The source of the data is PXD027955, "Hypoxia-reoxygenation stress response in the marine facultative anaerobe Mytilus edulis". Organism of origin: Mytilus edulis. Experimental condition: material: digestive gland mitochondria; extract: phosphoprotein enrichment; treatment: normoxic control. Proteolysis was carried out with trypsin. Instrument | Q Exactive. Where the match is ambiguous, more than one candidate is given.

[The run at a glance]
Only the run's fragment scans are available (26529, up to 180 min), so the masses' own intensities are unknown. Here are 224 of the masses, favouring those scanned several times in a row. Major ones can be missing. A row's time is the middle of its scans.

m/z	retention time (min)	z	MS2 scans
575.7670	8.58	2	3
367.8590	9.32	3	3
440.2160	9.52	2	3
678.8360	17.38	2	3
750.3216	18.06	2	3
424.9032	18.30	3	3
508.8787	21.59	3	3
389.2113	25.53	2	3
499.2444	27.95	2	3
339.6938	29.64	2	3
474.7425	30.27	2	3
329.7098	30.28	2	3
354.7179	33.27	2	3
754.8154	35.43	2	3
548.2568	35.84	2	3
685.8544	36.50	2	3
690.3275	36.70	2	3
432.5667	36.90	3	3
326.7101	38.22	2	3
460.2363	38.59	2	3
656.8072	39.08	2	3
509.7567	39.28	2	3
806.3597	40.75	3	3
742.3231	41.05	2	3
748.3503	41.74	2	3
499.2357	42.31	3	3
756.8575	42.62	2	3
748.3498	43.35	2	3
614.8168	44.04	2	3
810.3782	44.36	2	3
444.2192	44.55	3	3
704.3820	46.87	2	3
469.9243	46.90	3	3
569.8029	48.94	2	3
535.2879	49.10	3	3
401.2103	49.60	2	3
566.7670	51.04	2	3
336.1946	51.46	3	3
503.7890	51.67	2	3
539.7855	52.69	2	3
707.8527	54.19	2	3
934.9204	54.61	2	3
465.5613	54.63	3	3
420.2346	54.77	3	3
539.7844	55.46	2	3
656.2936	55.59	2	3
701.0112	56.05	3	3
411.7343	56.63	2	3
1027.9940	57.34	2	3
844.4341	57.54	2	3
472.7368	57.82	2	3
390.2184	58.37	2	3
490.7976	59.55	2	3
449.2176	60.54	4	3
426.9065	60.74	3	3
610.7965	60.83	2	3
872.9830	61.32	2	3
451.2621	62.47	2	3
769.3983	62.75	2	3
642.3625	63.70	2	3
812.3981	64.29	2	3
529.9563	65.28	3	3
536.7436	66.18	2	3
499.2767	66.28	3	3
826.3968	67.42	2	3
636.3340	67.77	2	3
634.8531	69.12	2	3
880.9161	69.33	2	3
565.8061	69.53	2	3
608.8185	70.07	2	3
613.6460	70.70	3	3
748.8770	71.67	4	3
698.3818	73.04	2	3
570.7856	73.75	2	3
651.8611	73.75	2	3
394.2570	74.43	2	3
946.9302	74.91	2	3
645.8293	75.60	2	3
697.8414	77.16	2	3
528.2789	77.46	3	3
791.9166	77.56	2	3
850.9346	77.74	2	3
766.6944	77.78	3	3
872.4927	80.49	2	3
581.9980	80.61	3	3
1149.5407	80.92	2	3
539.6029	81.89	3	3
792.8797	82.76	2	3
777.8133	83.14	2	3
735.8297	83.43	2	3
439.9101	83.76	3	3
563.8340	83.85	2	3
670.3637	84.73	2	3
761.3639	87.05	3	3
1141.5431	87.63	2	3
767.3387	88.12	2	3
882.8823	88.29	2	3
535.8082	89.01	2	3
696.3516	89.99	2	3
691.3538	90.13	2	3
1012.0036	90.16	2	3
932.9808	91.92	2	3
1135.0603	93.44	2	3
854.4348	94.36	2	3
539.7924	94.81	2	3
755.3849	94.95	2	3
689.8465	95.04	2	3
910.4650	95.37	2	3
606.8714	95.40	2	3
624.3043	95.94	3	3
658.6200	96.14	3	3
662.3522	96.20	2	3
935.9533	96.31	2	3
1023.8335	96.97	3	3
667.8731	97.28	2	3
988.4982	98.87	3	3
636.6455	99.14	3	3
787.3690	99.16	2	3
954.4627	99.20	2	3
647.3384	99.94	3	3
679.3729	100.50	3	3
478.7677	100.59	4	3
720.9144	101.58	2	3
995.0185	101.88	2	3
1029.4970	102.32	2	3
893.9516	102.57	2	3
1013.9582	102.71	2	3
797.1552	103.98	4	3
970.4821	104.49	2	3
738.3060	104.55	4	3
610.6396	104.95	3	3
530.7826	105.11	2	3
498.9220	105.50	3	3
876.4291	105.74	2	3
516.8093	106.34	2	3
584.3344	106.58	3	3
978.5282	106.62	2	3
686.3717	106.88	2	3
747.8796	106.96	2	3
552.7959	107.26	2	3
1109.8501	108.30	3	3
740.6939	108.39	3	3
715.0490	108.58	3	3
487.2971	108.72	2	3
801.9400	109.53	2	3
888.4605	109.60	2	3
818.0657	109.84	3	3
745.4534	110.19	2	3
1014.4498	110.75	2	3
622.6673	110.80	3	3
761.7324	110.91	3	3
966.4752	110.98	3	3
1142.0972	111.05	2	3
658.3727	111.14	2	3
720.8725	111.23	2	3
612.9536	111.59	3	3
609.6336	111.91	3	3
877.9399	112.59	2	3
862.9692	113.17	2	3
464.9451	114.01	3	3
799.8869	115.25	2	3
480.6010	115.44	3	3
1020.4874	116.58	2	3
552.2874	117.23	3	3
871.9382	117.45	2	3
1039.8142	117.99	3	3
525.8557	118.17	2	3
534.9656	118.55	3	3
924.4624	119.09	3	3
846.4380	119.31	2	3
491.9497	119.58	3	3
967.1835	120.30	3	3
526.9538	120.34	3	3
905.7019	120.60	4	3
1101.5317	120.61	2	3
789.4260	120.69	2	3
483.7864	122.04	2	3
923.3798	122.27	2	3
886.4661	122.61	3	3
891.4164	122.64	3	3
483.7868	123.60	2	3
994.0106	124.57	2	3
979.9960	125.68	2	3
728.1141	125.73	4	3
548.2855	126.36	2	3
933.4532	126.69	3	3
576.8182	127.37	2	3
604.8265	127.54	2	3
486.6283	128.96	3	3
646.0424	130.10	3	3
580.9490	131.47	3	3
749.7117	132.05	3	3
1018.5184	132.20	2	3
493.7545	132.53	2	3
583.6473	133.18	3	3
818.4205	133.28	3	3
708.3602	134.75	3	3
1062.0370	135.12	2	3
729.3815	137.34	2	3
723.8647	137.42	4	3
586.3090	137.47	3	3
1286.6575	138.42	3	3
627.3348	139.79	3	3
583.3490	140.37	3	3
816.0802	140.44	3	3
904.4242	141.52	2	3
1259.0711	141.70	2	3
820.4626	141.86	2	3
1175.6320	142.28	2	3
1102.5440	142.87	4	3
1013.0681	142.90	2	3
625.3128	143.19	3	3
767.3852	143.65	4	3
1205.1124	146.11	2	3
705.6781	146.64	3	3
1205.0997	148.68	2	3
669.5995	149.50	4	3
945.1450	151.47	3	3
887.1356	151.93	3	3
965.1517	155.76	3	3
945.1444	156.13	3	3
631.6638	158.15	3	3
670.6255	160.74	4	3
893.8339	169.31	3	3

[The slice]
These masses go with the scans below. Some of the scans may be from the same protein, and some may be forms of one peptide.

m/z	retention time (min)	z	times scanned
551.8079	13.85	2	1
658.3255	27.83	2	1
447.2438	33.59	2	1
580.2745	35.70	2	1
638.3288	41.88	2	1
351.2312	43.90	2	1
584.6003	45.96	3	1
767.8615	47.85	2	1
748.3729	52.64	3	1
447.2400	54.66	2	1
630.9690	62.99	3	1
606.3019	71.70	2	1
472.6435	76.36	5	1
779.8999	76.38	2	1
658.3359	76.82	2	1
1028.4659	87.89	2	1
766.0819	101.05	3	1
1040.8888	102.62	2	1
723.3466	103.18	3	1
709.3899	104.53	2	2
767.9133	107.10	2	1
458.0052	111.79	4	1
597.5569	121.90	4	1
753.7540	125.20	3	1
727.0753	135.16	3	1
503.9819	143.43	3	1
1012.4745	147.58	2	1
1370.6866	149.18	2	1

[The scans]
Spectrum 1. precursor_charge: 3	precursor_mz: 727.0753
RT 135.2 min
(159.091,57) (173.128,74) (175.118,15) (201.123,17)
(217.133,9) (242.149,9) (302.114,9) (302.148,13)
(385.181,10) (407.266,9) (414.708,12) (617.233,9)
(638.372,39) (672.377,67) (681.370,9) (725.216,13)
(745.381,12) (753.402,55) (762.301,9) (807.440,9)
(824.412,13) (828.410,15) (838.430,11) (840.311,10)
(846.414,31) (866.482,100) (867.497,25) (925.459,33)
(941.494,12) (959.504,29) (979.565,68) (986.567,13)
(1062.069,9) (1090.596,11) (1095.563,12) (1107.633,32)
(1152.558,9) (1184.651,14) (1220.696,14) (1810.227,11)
Fragment annotation: 175.118: y1 +R, 638.372: y5, 753.402: y6 +D, 866.482: y7 +I, 979.565: y8 +I, 1107.633: y9 +Q, 1220.696: y10 +L, 745.381: b7, 846.414: b8 +T, 959.504: b9 +L, 1090.596: y9-NH3, 828.410: b8-H2O, 414.708: b8-H2O++, 941.494: b9-H2O, 242.149: internal LQ
Best hit: DGTKIETTLLQIIDNHVIR
Match probability: 0.99
Protein: Large ribosomal subunit protein uL3m (MEDL_61899, A0A8S3V8X9)

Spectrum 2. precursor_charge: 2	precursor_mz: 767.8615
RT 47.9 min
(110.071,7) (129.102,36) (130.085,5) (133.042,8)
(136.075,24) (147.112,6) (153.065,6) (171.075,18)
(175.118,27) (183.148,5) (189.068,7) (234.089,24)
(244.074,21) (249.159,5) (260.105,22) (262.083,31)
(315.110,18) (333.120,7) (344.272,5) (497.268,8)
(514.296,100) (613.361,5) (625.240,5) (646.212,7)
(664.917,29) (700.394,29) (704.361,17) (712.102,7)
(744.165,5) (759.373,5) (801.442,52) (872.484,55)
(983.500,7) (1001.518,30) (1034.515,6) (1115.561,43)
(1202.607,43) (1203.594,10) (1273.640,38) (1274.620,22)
Fragment annotation: 175.118: y1 +R, 514.296: y4 +PLE, 613.361: y5 +V, 700.394: y6 +S, 801.442: y7 +T, 872.484: y8 +A, 1001.518: y9 +E, 1115.561: y10 +N, 1202.607: y11 +S, 1273.640: y12 +A, 262.083: b2 +C(+57.02)T, 333.120: b3 +A, 497.268: y4-NH3, 983.500: y9-H2O, 244.074: b2-H2O, 315.110: b3-H2O, 646.212: b6-NH3, 133.042: a1, 234.089: a2
Best hit: C(+57.02)TASNEATSVPLER
Match probability: 0.99
Protein: Ig-like domain-containing protein (MEDL_64408, A0A8S3VH54)

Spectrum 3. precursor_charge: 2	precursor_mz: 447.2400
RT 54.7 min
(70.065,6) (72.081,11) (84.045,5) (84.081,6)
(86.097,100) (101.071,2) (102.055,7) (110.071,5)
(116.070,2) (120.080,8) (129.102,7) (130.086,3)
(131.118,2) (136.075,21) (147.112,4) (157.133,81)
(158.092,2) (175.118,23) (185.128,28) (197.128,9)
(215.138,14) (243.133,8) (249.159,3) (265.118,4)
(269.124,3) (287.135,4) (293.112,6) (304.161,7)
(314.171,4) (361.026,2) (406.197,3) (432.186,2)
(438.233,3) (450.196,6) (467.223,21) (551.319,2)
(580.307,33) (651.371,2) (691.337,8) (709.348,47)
Fragment annotation: 175.118: y1 +R, 304.161: y2 +E, 467.223: y3 +Y, 580.307: y4 +I, 709.348: y5 +E, 185.128: b2 +AL, 314.171: b3 +E, 158.092: y1-NH3, 287.135: y2-NH3, 450.196: y3-NH3, 691.337: y5-H2O, 157.133: a2, 438.233: precursor-H2O++, 215.138: internal LE-CO, 243.133: internal LE, 265.118: internal YE-CO, 293.112: internal YE, 406.197: internal EIY, 84.045: imm. E-H2O, 86.097: imm. L/I, 102.055: imm. E, 136.075: imm. Y
Best hit: ALEIYER
Match probability: 0.99
Protein: cAMP-dependent protein kinase type II regulatory subunit (MEDL_45752, A0A8S3THE1)

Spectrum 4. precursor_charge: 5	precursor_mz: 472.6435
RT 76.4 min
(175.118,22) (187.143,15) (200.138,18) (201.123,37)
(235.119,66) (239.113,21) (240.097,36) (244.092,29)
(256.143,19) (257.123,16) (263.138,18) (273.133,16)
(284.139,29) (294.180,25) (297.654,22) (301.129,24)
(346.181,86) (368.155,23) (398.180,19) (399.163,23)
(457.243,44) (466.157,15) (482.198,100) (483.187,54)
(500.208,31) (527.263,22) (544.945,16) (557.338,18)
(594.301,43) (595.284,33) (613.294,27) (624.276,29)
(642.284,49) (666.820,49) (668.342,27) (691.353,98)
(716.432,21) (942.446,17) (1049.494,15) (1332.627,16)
Fragment annotation: 294.180: y2 +FK, 457.243: y3 +Y, 594.301: y4 +H, 297.654: y4++, 691.353: y5 +P, 346.181: y5++, 1049.494: y8 +DKD, 1332.627: y10 +PW, 666.820: y10++, 544.945: y13+++ +TAK, 257.123: b2 +QQ, 500.208: b4 +QD, 613.294: b5 +I, 239.113: b2-H2O, 240.097: b2-NH3, 368.155: b3-NH3, 482.198: b4-H2O, 595.284: b5-H2O, 200.138: internal AK, 235.119: internal PH, 244.092: internal QD, 256.143: internal PW-CO, 273.133: internal HY-CO, 284.139: internal PW, 301.129: internal HY, 398.180: internal PHY, 399.163: internal PWD, 527.263: internal KPWD, 642.284: internal PWDKD
Best hit: QQQDILTAKPWDKDPHYFK isolated at M+1
Match probability: 0.99
Protein: COP9 signalosome complex subunit 5 (MEDL_62249, A0A8S3V759)

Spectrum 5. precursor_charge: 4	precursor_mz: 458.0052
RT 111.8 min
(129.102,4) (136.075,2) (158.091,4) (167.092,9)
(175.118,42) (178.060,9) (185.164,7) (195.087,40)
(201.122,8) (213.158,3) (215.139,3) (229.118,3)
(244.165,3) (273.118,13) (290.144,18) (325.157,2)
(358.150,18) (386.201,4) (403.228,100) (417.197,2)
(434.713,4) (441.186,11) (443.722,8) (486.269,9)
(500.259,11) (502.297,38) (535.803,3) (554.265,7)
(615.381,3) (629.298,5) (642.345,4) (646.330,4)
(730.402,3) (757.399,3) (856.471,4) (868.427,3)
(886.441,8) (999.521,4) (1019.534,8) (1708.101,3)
Fragment annotation: 175.118: y1 +R, 290.144: y2 +D, 403.228: y3 +L, 502.297: y4 +V, 615.381: y5 +L, 730.402: y6 +D, 195.087: b2 +GH, 358.150: b3 +Y, 629.298: b6 +TIG, 757.399: b7 +K, 886.441: b8 +E, 443.722: b8++, 999.521: b9 +I, 500.259: b9++, 158.091: y1-NH3, 273.118: y2-NH3, 386.201: y3-NH3, 441.186: b4-H2O, 554.265: b5-H2O, 868.427: b8-H2O, 434.713: b8-H2O++, 167.092: a2, 185.164: internal IV-CO, 201.122: internal DL-CO, 213.158: internal IV, 215.139: internal TI, 229.118: internal DL, 136.075: imm. Y
Best hit: GHYTIGKEIVDLVLDR isolated at M+1
Match probability: 0.90
Protein: Tubulin alpha chain (MEDL_40652, A0A8S3TAK1)

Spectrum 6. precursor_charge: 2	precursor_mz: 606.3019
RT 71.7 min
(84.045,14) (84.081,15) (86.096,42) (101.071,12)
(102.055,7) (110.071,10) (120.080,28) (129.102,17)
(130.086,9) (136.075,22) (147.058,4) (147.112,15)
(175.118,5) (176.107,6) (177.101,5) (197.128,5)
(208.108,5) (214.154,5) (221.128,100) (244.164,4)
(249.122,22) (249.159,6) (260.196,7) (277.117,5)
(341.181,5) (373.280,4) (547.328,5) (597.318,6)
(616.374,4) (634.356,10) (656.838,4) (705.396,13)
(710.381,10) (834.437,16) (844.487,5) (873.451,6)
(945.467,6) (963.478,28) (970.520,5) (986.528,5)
Fragment annotation: 147.112: y1 +K, 260.196: y2 +I, 373.280: y3 +I, 547.328: y4 +C(+71.04), 634.356: y5 +S, 705.396: y6 +A, 834.437: y7 +E, 963.478: y8 +E, 249.122: b2 +TF, 129.102: y1-H2O, 130.086: y1-NH3, 945.467: y8-H2O, 221.128: a2, 277.117: internal FE, 84.045: imm. E-H2O, 84.081: imm. K-NH3, 86.096: imm. L/I, 102.055: imm. E, 120.080: imm. F
Best hit: TFEEASC(+71.04)IIK
Match probability: 0.90
Protein: cAMP-dependent protein kinase type II regulatory subunit (MEDL_45752, A0A8S3THE1)

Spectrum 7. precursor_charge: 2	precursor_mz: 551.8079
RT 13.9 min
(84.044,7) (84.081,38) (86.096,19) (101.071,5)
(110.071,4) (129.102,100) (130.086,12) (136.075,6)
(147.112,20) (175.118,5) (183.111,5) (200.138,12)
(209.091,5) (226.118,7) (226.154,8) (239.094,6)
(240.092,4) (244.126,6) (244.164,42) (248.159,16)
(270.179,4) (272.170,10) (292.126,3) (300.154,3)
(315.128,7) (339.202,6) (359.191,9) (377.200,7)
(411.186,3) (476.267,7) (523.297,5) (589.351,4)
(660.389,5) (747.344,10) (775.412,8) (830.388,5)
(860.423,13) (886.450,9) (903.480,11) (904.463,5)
Fragment annotation: 147.112: y1 +K, 248.159: y2 +T, 377.200: y3 +E, 476.267: y4 +V, 589.351: y5 +I, 660.389: y6 +A, 775.412: y7 +D, 903.480: y8 +Q, 200.138: b2 +AK, 129.102: y1-H2O, 130.086: y1-NH3, 359.191: y3-H2O, 886.450: y8-NH3, 183.111: b2-NH3, 300.154: internal DAI, 315.128: internal QDA, 84.044: imm. E-H2O, 84.081: imm. K-NH3, 86.096: imm. L/I, 101.071: imm. Q
Best hit: AKQDAIVETK
Match probability: 0.99
Protein: EH domain-binding protein 1-like protein 1,EH domain-binding protein 1 (MEDL_37971, A0A8S3T1M5)

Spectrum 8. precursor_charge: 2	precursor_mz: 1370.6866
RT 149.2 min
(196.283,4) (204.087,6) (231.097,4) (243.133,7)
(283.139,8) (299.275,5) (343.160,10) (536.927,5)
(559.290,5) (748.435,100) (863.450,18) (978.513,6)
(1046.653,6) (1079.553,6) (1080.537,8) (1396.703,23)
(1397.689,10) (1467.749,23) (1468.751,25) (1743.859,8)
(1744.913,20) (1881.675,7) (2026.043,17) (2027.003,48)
Fragment annotation: 748.435: y6, 863.450: y7 +D, 1079.553: y9 +TD, 1396.703: y12 +GFI, 1467.749: y13 +A, 2026.043: y18, 343.160: b3 +VDQ, 1743.859: b16-H2O, 243.133: internal LE, 283.139: internal PGQ, 559.290: internal PGQYI, 1468.751: y13 iso1
Best hit: VDQLEEPGQYIAGFITDDPYLVTR isolated at M+1
Match probability: 0.85
Protein: Choline monooxygenase, chloroplastic (MEDL_16252, A0A8S3R3L6)

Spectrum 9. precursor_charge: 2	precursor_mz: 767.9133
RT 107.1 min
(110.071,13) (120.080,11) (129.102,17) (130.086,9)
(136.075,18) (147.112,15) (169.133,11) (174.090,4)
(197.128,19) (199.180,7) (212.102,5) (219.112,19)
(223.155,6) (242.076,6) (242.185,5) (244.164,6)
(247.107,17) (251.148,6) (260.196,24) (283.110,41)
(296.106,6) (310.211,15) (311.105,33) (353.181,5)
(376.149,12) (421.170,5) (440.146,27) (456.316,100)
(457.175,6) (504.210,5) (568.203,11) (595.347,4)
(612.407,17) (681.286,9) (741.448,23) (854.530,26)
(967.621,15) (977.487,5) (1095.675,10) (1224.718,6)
Fragment annotation: 147.112: y1 +K, 260.196: y2 +L, 456.316: y4 +PV, 612.407: y6 +GV, 741.448: y7 +E, 854.530: y8 +I, 967.621: y9 +L, 1095.675: y10 +Q, 1224.718: y11 +E, 311.105: b2 +M(+15.99)Y, 440.146: b3 +E, 568.203: b4 +Q, 681.286: b5 +L, 129.102: y1-H2O, 130.086: y1-NH3, 242.185: y2-H2O, 247.107: b2-CH4SO, 376.149: b3-CH4SO, 504.210: b4-CH4SO, 283.110: a2, 169.133: internal VP-CO, 197.128: internal VP, 310.211: internal PVL, 421.170: internal YEQ, 136.075: imm. Y
Best hit: M(+15.99)YEQLIEGVPVLK
Match probability: 0.99
Protein: cAMP-dependent protein kinase type II regulatory subunit (MEDL_45752, A0A8S3THE1)

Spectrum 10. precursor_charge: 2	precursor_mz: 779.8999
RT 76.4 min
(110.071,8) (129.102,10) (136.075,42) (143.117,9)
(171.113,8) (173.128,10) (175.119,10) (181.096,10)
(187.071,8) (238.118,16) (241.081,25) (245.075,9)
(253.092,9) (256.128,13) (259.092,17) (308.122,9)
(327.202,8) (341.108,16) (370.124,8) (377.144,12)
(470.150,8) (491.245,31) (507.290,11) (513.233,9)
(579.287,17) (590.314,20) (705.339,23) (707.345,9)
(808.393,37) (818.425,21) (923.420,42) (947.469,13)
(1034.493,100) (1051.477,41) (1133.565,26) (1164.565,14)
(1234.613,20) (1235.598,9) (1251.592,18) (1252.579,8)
Fragment annotation: 491.245: y4, 590.314: y5 +V, 705.339: y6 +D, 818.425: y7 +I, 947.469: y8 +E, 1034.493: y9 +S, 1133.565: y10 +V, 1234.613: y11 +T, 171.113: b2 +GL, 129.102: y1-H2O, 507.290: b6-H2O, 143.117: a2, 238.118: internal GPT-H2O, 256.128: internal GPT
Best hit: GLGPTVSEIDVSQEK
Match probability: 0.99
Protein: Isochorismatase-like domain-containing protein (MEDL_25977, A0A8S3RR43)

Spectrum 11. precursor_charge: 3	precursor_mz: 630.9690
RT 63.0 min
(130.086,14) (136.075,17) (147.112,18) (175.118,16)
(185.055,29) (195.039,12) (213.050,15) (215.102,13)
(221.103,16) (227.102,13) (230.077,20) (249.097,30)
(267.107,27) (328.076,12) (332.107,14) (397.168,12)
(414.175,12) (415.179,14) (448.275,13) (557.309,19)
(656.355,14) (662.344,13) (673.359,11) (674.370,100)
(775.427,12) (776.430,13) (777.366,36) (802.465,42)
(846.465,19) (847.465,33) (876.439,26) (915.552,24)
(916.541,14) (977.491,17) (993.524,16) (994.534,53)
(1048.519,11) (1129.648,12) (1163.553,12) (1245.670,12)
Fragment annotation: 147.112: y1 +K, 448.275: y4 +TSI, 674.370: y6 +PE, 802.465: y7 +K, 915.552: y8 +I, 1129.648: y10 +DV, 673.359: y12++ +TD, 230.077: b2 +DN, 130.086: y1-NH3, 656.355: y6-H2O, 213.050: b2-NH3, 328.076: b3-NH3, 332.107: internal TDD, 415.179: internal PETS
Best hit: DNDSNTDDVIKPETSIK
Match probability: 0.99
Protein: AKAP1 (MEDL_43658, A0A8S3TAB0)

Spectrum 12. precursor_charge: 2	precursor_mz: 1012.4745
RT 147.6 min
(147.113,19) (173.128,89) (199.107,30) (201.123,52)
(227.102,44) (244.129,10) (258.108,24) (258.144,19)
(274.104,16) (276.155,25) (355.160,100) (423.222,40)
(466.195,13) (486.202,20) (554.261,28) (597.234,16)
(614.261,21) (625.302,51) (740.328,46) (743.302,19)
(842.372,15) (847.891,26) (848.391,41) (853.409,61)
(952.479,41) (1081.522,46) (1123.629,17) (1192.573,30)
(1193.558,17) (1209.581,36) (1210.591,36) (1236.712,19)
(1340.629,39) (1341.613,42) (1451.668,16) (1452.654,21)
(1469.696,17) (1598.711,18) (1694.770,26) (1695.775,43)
Fragment annotation: 147.113: y1 +K, 276.155: y2 +E, 423.222: y3 +F, 554.261: y4 +M, 625.302: y5 +A, 740.328: y6 +D, 853.409: y7 +L, 952.479: y8 +V, 1081.522: y9 +E, 1209.581: y10 +Q, 1340.629: y11 +M, 1694.770: y14 +PEQ, 847.891: y14++, 201.123: b2 +SL, 258.144: y2-H2O, 1452.654: b13-H2O, 173.128: a2, 199.107: internal EP-CO, 227.102: internal EP, 258.108: internal EQ, 355.160: internal PEQ, 486.202: internal PEQM, 614.261: internal PEQMQ, 743.302: internal PEQMQE, 848.391: y14++ iso1, 1210.591: y10 iso1, 1695.775: y14 iso1
Best hit: SLEPEQMQEVLDAMFEK
Match probability: 0.99
Protein: cAMP-dependent protein kinase type II regulatory subunit (MEDL_45752, A0A8S3THE1)

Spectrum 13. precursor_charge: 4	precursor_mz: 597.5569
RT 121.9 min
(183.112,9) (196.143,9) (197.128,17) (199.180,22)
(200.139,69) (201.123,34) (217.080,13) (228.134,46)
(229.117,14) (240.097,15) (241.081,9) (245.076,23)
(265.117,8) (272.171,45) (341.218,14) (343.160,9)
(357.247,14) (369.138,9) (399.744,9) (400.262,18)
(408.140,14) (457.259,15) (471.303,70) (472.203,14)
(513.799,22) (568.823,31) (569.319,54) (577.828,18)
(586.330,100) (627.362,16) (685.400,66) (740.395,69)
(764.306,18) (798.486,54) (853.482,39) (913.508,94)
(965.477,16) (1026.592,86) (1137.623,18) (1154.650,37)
Fragment annotation: 272.171: y2 +PR, 400.262: y3 +K, 471.303: y4 +A, 586.330: y5 +D, 685.400: y6 +V, 798.486: y7 +L, 399.744: y7++, 913.508: y8 +D, 457.259: y8++, 1026.592: y9 +L, 513.799: y9++, 1154.650: y10 +Q, 577.828: y10++, 627.362: y11++ +V, 228.134: b2 +NI, 343.160: b3 +D, 472.203: b4 +E, 764.306: b6 +YE, 1137.623: y10-NH3, 568.823: y10-H2O++, 569.319: y10-NH3++, 200.139: a2, 201.123: internal ID-CO, 217.080: internal DE-CO, 229.117: internal ID, 245.076: internal DE, 341.218: internal QLV, 408.140: internal DEY
Best hit: NIDEYEEQLVQLDLVDAKPR
Match probability: 0.99
Protein: cAMP-dependent protein kinase type II regulatory subunit (MEDL_45752, A0A8S3THE1)

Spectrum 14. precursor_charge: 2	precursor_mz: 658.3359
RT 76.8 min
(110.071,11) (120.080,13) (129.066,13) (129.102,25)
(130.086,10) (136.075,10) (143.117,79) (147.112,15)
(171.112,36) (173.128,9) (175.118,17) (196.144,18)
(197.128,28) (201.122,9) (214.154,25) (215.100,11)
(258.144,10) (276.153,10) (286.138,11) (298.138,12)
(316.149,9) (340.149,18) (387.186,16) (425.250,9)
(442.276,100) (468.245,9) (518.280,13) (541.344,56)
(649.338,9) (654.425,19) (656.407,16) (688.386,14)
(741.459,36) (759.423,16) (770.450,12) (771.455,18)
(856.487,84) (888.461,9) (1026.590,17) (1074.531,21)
Fragment annotation: 147.112: y1 +K, 276.153: y2 +E, 518.280: y4 +LE, 688.386: y6 +GL, 759.423: y7 +A, 888.461: y8 +E, 1074.531: y10 +DA, 129.102: y1-H2O, 130.086: y1-NH3, 258.144: y2-H2O, 387.186: y3-H2O, 340.149: b3-NH3, 214.154: a2, 649.338: precursor-H2O++
Best hit: QIDAEAGLLEEK
Match probability: 0.90
Protein: EH domain-binding protein 1-like protein 1,EH domain-binding protein 1 (MEDL_37971, A0A8S3T1M5)

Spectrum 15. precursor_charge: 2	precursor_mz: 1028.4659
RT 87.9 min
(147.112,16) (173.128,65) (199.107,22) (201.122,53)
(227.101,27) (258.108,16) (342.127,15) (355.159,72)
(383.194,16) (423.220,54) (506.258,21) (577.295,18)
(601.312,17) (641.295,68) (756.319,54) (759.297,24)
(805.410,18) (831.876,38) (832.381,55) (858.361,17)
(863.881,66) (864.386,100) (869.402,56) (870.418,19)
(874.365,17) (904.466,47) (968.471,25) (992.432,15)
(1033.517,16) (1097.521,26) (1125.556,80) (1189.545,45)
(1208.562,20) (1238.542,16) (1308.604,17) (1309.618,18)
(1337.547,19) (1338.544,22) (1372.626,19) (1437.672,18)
Compared with scan 12, this peptide measures about 31.98 Da heavier. The peaks in common include scan 12's b2, y1 and y3. Moved by the same mass, divided by the ion's charge: that scan's y14++ to 863.881.
Fragment annotation: 147.112: y1 +K, 423.220: y3 +FE, 641.295: y5 +AM(+15.99), 756.319: y6 +D, 869.402: y7 +L, 968.471: y8 +V, 1097.521: y9 +E, 863.881: y14++, 201.122: b2 +SL, 506.258: y4-CH4SO, 577.295: y5-CH4SO, 805.410: y7-CH4SO, 1033.517: y9-CH4SO, 1308.604: y11-CH4SO, 173.128: a2, 355.159: internal PEQ, 759.297: internal PEQM(+15.99)QE, 864.386: y14++ iso1, 1309.618: y11-CH4SO iso1
Best hit: SLEPEQM(+15.99)QEVLDAM(+15.99)FEK
Match probability: 0.99
Protein: cAMP-dependent protein kinase type II regulatory subunit (MEDL_45752, A0A8S3THE1)

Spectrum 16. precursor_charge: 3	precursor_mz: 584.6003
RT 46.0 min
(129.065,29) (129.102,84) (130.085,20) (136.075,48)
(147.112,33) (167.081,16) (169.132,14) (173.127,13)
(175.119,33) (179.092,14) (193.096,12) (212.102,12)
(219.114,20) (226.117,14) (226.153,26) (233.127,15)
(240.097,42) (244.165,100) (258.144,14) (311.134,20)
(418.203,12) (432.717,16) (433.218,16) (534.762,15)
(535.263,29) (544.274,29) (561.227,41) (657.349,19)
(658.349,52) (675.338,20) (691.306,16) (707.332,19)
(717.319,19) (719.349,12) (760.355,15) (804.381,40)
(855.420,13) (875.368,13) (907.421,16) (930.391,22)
Fragment annotation: 147.112: y1 +K, 244.165: y2 +P, 544.274: y5 +AND, 707.332: y6 +Y, 804.381: y7 +P, 129.102: y1-H2O, 130.085: y1-NH3, 226.153: y2-H2O, 240.097: b2-H2O, 311.134: b3-H2O, 930.391: b8-H2O, 561.227: internal PYAND, 136.075: imm. Y
Best hit: EQAFDKNDPYANDPK
Match probability: 0.90
Protein: Sulfite oxidase (MEDL_32307, A0A8S3SE39)

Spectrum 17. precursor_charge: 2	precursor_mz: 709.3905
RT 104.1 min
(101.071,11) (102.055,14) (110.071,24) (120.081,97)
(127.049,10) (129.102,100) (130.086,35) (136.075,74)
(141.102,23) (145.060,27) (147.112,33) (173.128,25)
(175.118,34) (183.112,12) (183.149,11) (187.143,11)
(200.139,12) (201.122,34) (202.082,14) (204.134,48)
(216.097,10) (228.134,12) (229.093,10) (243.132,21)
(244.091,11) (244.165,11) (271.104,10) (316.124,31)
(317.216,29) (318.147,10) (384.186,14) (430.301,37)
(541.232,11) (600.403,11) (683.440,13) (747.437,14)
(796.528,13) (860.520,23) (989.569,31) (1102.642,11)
Fragment annotation: 147.112: y1 +K, 204.134: y2 +G, 317.216: y3 +L, 430.301: y4 +L, 600.403: y6 +GL, 747.437: y7 +M(+15.99), 860.520: y8 +I, 989.569: y9 +E, 1102.642: y10 +L, 145.060: b2 +SG, 202.082: b3 +G, 316.124: b4 +N, 129.102: y1-H2O, 130.086: y1-NH3, 683.440: y7-CH4SO, 796.528: y8-CH4SO, 127.049: b2-H2O, 229.093: internal GGN, 318.147: internal IM(+15.99)G, 102.055: imm. E
Best hit: SGGNLEIM(+15.99)GLLLGK
Match probability: 0.99
Protein: COP9 signalosome complex subunit 5 (MEDL_62249, A0A8S3V759)

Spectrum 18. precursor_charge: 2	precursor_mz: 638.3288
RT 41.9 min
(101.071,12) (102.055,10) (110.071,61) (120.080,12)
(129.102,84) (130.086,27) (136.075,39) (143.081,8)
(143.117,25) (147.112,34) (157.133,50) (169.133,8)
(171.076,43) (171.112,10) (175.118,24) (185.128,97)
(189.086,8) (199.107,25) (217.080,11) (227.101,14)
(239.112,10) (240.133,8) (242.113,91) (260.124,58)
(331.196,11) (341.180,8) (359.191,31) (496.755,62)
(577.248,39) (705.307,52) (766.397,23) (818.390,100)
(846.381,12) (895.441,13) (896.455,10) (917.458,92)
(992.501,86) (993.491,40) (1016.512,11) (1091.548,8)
Fragment annotation: 175.118: y1 +R, 577.248: y5, 705.307: y6 +Q, 818.390: y7 +L, 917.458: y8 +V, 189.086: b2 +ST, 260.124: b3 +A, 359.191: b4 +V, 171.076: b2-H2O, 242.113: b3-H2O, 341.180: b4-H2O, 331.196: a4, 143.117: internal AV-CO, 171.112: internal AV, 101.071: imm. Q
Best hit: STAVVLQC(+57.02)AGNR
Match probability: 0.99
Protein: Sulfite oxidase (MEDL_32307, A0A8S3SE39)

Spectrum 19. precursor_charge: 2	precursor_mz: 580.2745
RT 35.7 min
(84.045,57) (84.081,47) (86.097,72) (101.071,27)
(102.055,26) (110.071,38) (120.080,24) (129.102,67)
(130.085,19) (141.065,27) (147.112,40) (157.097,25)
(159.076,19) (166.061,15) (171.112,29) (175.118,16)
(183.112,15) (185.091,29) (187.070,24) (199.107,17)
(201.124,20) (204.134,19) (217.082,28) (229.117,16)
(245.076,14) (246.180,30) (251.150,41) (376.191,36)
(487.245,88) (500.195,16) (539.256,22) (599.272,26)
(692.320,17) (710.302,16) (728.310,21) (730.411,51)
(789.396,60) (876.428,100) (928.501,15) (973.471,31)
Fragment annotation: 147.112: y1 +K, 246.180: y2 +V, 789.396: y7, 876.428: y8 +S, 973.471: y9 +P, 487.245: y9++, 187.070: b2 +AD, 129.102: y1-H2O, 130.085: y1-NH3, 159.076: a2, 500.195: internal PSGEE, 84.045: imm. E-H2O, 84.081: imm. K-NH3, 102.055: imm. E
Best hit: ADPSGEEVEVK
Match probability: 0.99
Protein: cAMP-dependent protein kinase type II regulatory subunit (MEDL_45752, A0A8S3THE1)

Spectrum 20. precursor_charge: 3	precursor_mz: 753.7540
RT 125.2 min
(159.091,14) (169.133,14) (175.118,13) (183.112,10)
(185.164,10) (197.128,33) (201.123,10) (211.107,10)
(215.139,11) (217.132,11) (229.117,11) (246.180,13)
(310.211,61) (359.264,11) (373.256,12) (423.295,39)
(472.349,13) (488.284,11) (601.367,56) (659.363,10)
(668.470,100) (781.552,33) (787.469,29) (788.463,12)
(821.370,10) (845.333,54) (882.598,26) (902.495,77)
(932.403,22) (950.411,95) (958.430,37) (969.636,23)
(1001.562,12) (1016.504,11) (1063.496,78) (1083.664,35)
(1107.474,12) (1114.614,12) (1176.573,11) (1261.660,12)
Fragment annotation: 246.180: y2 +VK, 359.264: y3 +I, 472.349: y4 +I, 668.470: y6 +PV, 781.552: y7 +I, 882.598: y8 +T, 969.636: y9 +S, 1083.664: y10 +N, 821.370: b7, 950.411: b8 +E, 1063.496: b9 +I, 1176.573: b10 +I, 932.403: b8-H2O, 169.133: internal PV-CO, 197.128: internal PV, 215.139: internal TI, 310.211: internal IPV, 423.295: internal IPVI
Best hit: FGEKEETEIINSTIPVIIVK
Match probability: 0.99
Protein: PARP6_8 (MEDL_35850, A0A8S3SQQ1)

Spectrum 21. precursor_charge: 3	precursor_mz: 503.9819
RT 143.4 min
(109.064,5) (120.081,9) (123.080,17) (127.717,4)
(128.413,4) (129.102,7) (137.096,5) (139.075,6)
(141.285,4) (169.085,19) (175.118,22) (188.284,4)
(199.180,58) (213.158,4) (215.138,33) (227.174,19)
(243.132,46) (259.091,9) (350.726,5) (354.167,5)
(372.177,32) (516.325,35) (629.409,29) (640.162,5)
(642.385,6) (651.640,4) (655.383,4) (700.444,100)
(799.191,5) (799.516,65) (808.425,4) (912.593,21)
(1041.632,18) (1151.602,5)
Fragment annotation: 175.118: y1 +R, 516.325: y4 +VNK, 629.409: y5 +I, 700.444: y6 +A, 350.726: y6++, 799.516: y7 +V, 912.593: y8 +L, 1041.632: y9 +E, 642.385: y11++ +LE, 227.174: b2 +LL, 199.180: a2, 213.158: internal LV, 215.138: internal LE-CO, 243.132: internal LE, 259.091: internal EE, 354.167: internal LEE-H2O, 372.177: internal LEE
Best hit: LLLEELVAIVNKR
Match probability: 0.99
Protein: EH domain-binding protein 1-like protein 1,EH domain-binding protein 1 (MEDL_37971, A0A8S3T1M5)

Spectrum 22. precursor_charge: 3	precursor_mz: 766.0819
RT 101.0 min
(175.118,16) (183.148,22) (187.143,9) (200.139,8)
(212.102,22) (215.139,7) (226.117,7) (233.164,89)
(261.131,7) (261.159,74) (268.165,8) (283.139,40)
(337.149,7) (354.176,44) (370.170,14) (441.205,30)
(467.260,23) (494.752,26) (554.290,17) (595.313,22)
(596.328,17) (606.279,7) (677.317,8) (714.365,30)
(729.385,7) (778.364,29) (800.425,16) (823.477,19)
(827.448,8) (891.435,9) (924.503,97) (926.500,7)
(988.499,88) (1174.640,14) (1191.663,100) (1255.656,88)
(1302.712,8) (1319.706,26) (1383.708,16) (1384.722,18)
Fragment annotation: 175.118: y1 +R, 606.279: y4 +M(+15.99)HF, 677.317: y5 +A, 778.364: y6 +T, 988.499: y8 +PL, 494.752: y8++, 1255.656: y11 +PGL, 1383.708: y12 +Q, 261.159: b2 +FL, 729.385: b7, 800.425: b8 +A, 714.365: y6-CH4SO, 827.448: y7-CH4SO, 924.503: y8-CH4SO, 1191.663: y11-CH4SO, 233.164: a2, 187.143: internal LT-CO, 212.102: internal PN, 215.139: internal LT, 226.117: internal QP, 268.165: internal PGL, 283.139: internal PNA, 354.176: internal PNAA, 370.170: internal SPNA, 467.260: internal PNAAI, 595.313: internal PNAAIQ, 1384.722: y12 iso1
Best hit: FLVSPNAAIQPGLPLTAM(+15.99)HFR
Match probability: 0.99
Protein: Large ribosomal subunit protein uL3m (MEDL_61899, A0A8S3V8X9)

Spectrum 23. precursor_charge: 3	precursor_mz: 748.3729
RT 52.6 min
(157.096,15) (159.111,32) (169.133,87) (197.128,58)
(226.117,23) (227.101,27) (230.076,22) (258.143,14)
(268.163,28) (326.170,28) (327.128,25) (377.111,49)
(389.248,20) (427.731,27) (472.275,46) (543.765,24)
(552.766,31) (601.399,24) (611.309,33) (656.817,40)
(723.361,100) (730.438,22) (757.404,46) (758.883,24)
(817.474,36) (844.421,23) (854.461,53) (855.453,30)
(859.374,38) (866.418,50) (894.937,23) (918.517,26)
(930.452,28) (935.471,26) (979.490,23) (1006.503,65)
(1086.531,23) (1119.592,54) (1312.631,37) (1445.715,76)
Fragment annotation: 472.275: y4, 757.404: y7 +PST, 854.461: y8 +P, 427.731: y8++, 157.096: a2, 258.143: a3
Best hit: SPTSPERPVYEGSPPSTPVEK isolated at M+2
Match probability: 0.60
Protein: EH domain-binding protein 1-like protein 1,EH domain-binding protein 1 (MEDL_37971, A0A8S3T1M5), if the peptide is right

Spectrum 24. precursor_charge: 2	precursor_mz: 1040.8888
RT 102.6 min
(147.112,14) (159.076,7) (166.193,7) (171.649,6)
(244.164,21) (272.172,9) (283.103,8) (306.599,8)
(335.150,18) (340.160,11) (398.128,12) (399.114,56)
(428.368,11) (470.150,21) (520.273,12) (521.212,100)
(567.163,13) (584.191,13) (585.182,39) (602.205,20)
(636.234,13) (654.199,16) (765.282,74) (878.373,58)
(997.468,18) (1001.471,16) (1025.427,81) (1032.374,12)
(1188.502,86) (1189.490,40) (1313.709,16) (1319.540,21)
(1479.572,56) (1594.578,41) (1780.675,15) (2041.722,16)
Fragment annotation: 335.150: y2 +C(+57.02)R, 521.212: y4 +GE, 636.234: y5 +D, 765.282: y6 +E, 878.373: y7 +I, 1025.427: y8 +F, 1188.502: y9 +Y, 1319.540: y10 +M, 1479.572: y11 +C(+57.02), 1594.578: y12 +D, 1780.675: y14 +DA, 602.205: b6, 283.103: b3-H2O, 398.128: b4-H2O, 399.114: b4-NH3, 470.150: b5-NH3, 584.191: b6-H2O, 585.182: b6-NH3, 1032.374: precursor-NH3++
Best hit: QGDDADC(+57.02)MYFIEDGEC(+57.02)R
Match probability: 0.99
Protein: cAMP-dependent protein kinase type II regulatory subunit (MEDL_45752, A0A8S3THE1)

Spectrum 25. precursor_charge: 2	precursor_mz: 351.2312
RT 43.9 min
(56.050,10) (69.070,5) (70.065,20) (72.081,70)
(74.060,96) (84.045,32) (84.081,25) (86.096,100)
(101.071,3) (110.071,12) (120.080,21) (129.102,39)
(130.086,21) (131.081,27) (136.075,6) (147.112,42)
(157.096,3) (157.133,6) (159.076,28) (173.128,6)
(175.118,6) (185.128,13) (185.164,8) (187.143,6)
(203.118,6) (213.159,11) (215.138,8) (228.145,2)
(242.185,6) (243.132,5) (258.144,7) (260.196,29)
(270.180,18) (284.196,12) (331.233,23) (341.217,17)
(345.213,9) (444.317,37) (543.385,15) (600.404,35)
Fragment annotation: 147.112: y1 +K, 260.196: y2 +L, 331.233: y3 +A, 444.317: y4 +L, 543.385: y5 +V, 600.404: y6 +G, 159.076: b2 +TG, 258.144: b3 +V, 129.102: y1-H2O, 130.086: y1-NH3, 242.185: y2-H2O, 74.060: a1, 131.081: a2, 157.096: internal GV, 157.133: internal LA-CO, 185.128: internal LA, 185.164: internal VL-CO, 213.159: internal VL, 270.180: internal GVL, 284.196: internal VLA, 341.217: internal GVLA, 72.081: imm. V, 84.081: imm. K-NH3, 86.096: imm. L/I
Best hit: TGVLALK
Match probability: 0.99
Protein: Large ribosomal subunit protein uL3m (MEDL_61899, A0A8S3V8X9)

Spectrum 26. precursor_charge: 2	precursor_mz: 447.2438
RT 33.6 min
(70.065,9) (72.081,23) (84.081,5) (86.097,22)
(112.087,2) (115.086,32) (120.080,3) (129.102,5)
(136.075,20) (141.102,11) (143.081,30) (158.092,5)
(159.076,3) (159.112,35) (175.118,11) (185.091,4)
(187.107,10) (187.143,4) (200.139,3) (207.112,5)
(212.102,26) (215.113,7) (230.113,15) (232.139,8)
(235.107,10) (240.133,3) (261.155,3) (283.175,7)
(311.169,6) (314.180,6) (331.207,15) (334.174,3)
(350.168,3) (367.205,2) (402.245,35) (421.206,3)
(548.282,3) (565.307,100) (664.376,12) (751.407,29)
Fragment annotation: 175.118: y1 +R, 232.139: y2 +G, 331.207: y3 +V, 402.245: y4 +A, 565.307: y5 +Y, 664.376: y6 +V, 751.407: y7 +S, 143.081: b2 +AA, 230.113: b3 +S, 158.092: y1-NH3, 215.113: y2-NH3, 314.180: y3-NH3, 548.282: y5-NH3, 367.205: y7-H2O++, 212.102: b3-H2O, 311.169: b4-H2O, 115.086: a2, 159.076: internal AS, 159.112: internal SV-CO, 187.107: internal SV, 207.112: internal YA-CO, 235.107: internal YA, 334.174: internal VYA, 350.168: internal SVY, 421.206: internal ASVY, 72.081: imm. V, 112.087: imm. R-NH3, 136.075: imm. Y
Best hit: AASVYAVGR
Match probability: 0.99
Protein: cAMP-dependent protein kinase type II regulatory subunit (MEDL_45752, A0A8S3THE1)

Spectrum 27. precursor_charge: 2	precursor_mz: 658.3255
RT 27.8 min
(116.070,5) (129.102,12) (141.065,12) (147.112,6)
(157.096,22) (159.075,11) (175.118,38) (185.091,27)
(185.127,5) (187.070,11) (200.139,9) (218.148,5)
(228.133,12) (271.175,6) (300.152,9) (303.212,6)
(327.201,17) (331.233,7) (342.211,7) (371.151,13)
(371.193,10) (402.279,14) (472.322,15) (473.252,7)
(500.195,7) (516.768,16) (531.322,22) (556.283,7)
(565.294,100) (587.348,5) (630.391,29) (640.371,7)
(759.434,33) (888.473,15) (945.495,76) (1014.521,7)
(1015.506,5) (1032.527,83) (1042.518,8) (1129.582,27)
Compared with scan 19, the neutral mass is about 156.10 Da heavier. Recurring here: that scan's b2. Moved by the same mass: scan 19's y1 to 303.212 (y2 here), y2 to 402.279 (y3 here), y7 to 945.495 (y8 here), y8 to 1032.527 (y9 here), y9 to 1129.582 (y10 here).
Fragment annotation: 175.118: y1 +R, 303.212: y2 +K, 402.279: y3 +V, 531.322: y4 +E, 630.391: y5 +V, 759.434: y6 +E, 888.473: y7 +E, 945.495: y8 +G, 473.252: y8++, 1032.527: y9 +S, 516.768: y9++, 1129.582: y10 +P, 565.294: y10++, 187.070: b2 +AD, 371.151: b4 +PS, 1014.521: y9-H2O, 1015.506: y9-NH3, 556.283: y10-H2O++, 159.075: a2, 157.096: internal PS-CO, 185.091: internal PS, 500.195: internal PSGEE
Best hit: ADPSGEEVEVKR
Match probability: 0.99
Protein: cAMP-dependent protein kinase type II regulatory subunit (MEDL_45752, A0A8S3THE1)

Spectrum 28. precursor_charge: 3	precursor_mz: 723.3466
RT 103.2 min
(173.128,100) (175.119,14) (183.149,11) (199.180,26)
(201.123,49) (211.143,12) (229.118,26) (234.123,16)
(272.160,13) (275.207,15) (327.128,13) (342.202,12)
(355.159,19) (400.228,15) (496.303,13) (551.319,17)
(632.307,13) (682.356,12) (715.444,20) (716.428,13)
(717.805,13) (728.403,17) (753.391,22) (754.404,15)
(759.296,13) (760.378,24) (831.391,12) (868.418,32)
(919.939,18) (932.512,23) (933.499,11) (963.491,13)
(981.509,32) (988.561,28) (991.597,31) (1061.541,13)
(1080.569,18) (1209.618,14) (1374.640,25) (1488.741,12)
Against scan 15, this peptide measures about 112.10 Da heavier. The peaks in common include scan 15's b2. Moved by the same mass: scan 15's y5 to 753.391 (y6 here), y6 to 868.418 (y7 here), y7 to 981.509 (y8 here), y8 to 1080.569 (y9 here), y9 to 1209.618 (y10 here).
Fragment annotation: 275.207: y2 +KK, 551.319: y4 +FE, 682.356: y5 +M, 753.391: y6 +A, 868.418: y7 +D, 981.509: y8 +L, 1080.569: y9 +V, 1209.618: y10 +E, 919.939: y15++, 201.123: b2 +SL, 963.491: y8-H2O, 173.128: a2, 229.118: internal EV, 342.202: internal EVL, 355.159: internal PEQ, 759.296: internal PEQM(+15.99)QE
Best hit: SLEPEQM(+15.99)QEVLDAMFEKK
Match probability: 0.99
Protein: cAMP-dependent protein kinase type II regulatory subunit (MEDL_45752, A0A8S3THE1)

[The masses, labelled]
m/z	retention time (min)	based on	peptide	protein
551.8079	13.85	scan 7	AKQDAIVETK	EH domain-binding protein 1-like protein 1,EH domain-binding protein 1 (A0A8S3T1M5)
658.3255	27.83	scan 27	ADPSGEEVEVKR	cAMP-dependent protein kinase type II regulatory subunit (A0A8S3THE1)
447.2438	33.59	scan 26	AASVYAVGR	cAMP-dependent protein kinase type II regulatory subunit (A0A8S3THE1)
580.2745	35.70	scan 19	ADPSGEEVEVK	cAMP-dependent protein kinase type II regulatory subunit (A0A8S3THE1)
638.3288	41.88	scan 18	STAVVLQC(+57.02)AGNR	Sulfite oxidase (A0A8S3SE39)
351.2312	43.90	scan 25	TGVLALK	Large ribosomal subunit protein uL3m (A0A8S3V8X9)
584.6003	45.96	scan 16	EQAFDKNDPYANDPK	Sulfite oxidase (A0A8S3SE39)
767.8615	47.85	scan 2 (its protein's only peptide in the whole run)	C(+57.02)TASNEATSVPLER	Ig-like domain-containing protein (A0A8S3VH54) (rests on one peptide)
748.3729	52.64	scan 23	SPTSPERPVYEGSPPSTPVEK isolated at M+2 (uncertain)	EH domain-binding protein 1-like protein 1,EH domain-binding protein 1 (A0A8S3T1M5), if the peptide is right
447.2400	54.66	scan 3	ALEIYER	cAMP-dependent protein kinase type II regulatory subunit (A0A8S3THE1)
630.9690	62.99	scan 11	DNDSNTDDVIKPETSIK	AKAP1 (A0A8S3TAB0)
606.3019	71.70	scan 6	TFEEASC(+71.04)IIK	cAMP-dependent protein kinase type II regulatory subunit (A0A8S3THE1)
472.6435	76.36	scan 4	QQQDILTAKPWDKDPHYFK isolated at M+1	COP9 signalosome complex subunit 5 (A0A8S3V759)
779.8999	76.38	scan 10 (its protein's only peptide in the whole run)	GLGPTVSEIDVSQEK	Isochorismatase-like domain-containing protein (A0A8S3RR43) (rests on one peptide)
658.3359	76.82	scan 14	QIDAEAGLLEEK	EH domain-binding protein 1-like protein 1,EH domain-binding protein 1 (A0A8S3T1M5)
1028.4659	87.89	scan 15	SLEPEQM(+15.99)QEVLDAM(+15.99)FEK	cAMP-dependent protein kinase type II regulatory subunit (A0A8S3THE1)
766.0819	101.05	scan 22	FLVSPNAAIQPGLPLTAM(+15.99)HFR	Large ribosomal subunit protein uL3m (A0A8S3V8X9)
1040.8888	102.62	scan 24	QGDDADC(+57.02)MYFIEDGEC(+57.02)R	cAMP-dependent protein kinase type II regulatory subunit (A0A8S3THE1)
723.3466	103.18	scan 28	SLEPEQM(+15.99)QEVLDAMFEKK	cAMP-dependent protein kinase type II regulatory subunit (A0A8S3THE1)
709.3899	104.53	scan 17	SGGNLEIM(+15.99)GLLLGK	COP9 signalosome complex subunit 5 (A0A8S3V759)
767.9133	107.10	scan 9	M(+15.99)YEQLIEGVPVLK	cAMP-dependent protein kinase type II regulatory subunit (A0A8S3THE1)
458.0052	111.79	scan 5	GHYTIGKEIVDLVLDR isolated at M+1	Tubulin alpha chain (A0A8S3TAK1)
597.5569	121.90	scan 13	NIDEYEEQLVQLDLVDAKPR	cAMP-dependent protein kinase type II regulatory subunit (A0A8S3THE1)
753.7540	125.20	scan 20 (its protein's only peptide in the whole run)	FGEKEETEIINSTIPVIIVK	PARP6_8 (A0A8S3SQQ1) (rests on one peptide)
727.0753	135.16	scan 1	DGTKIETTLLQIIDNHVIR	Large ribosomal subunit protein uL3m (A0A8S3V8X9)
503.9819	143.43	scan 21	LLLEELVAIVNKR	EH domain-binding protein 1-like protein 1,EH domain-binding protein 1 (A0A8S3T1M5)
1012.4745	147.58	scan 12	SLEPEQMQEVLDAMFEK	cAMP-dependent protein kinase type II regulatory subunit (A0A8S3THE1)
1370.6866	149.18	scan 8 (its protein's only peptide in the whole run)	VDQLEEPGQYIAGFITDDPYLVTR isolated at M+1	Choline monooxygenase, chloroplastic (A0A8S3R3L6) (rests on one peptide)

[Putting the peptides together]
- Scans 1, 22 and 25: 3 peptides of Large ribosomal subunit protein uL3m (MEDL_61899, A0A8S3V8X9). These scans cover residues 100-106, 116-134 and 192-212 of its 369 residues.
- Scans 3, 6, 9, 12, 13, 15, 19, 24, 26, 27 and 28: 10 peptides of cAMP-dependent protein kinase type II regulatory subunit (MEDL_45752, A0A8S3THE1). These scans cover residues 122-139, 227-246, 257-283, 290-301, 320-328 and 353-372 of its 372 residues.
- Scans 4 and 17: 2 peptides of COP9 signalosome complex subunit 5 (MEDL_62249, A0A8S3V759). These scans cover residues 32-50 and 68-81 of its 332 residues.
- Scans 7, 14 and 21: 3 peptides of EH domain-binding protein 1-like protein 1,EH domain-binding protein 1 (MEDL_37971, A0A8S3T1M5). These scans cover residues 790-799, 979-990 and 1068-1080 of its 1112 residues. Scan 23 may belong here too.
- Scans 16 and 18: 2 peptides of Sulfite oxidase (MEDL_32307, A0A8S3SE39). These scans cover residues 207-221 and 298-309 of its 591 residues.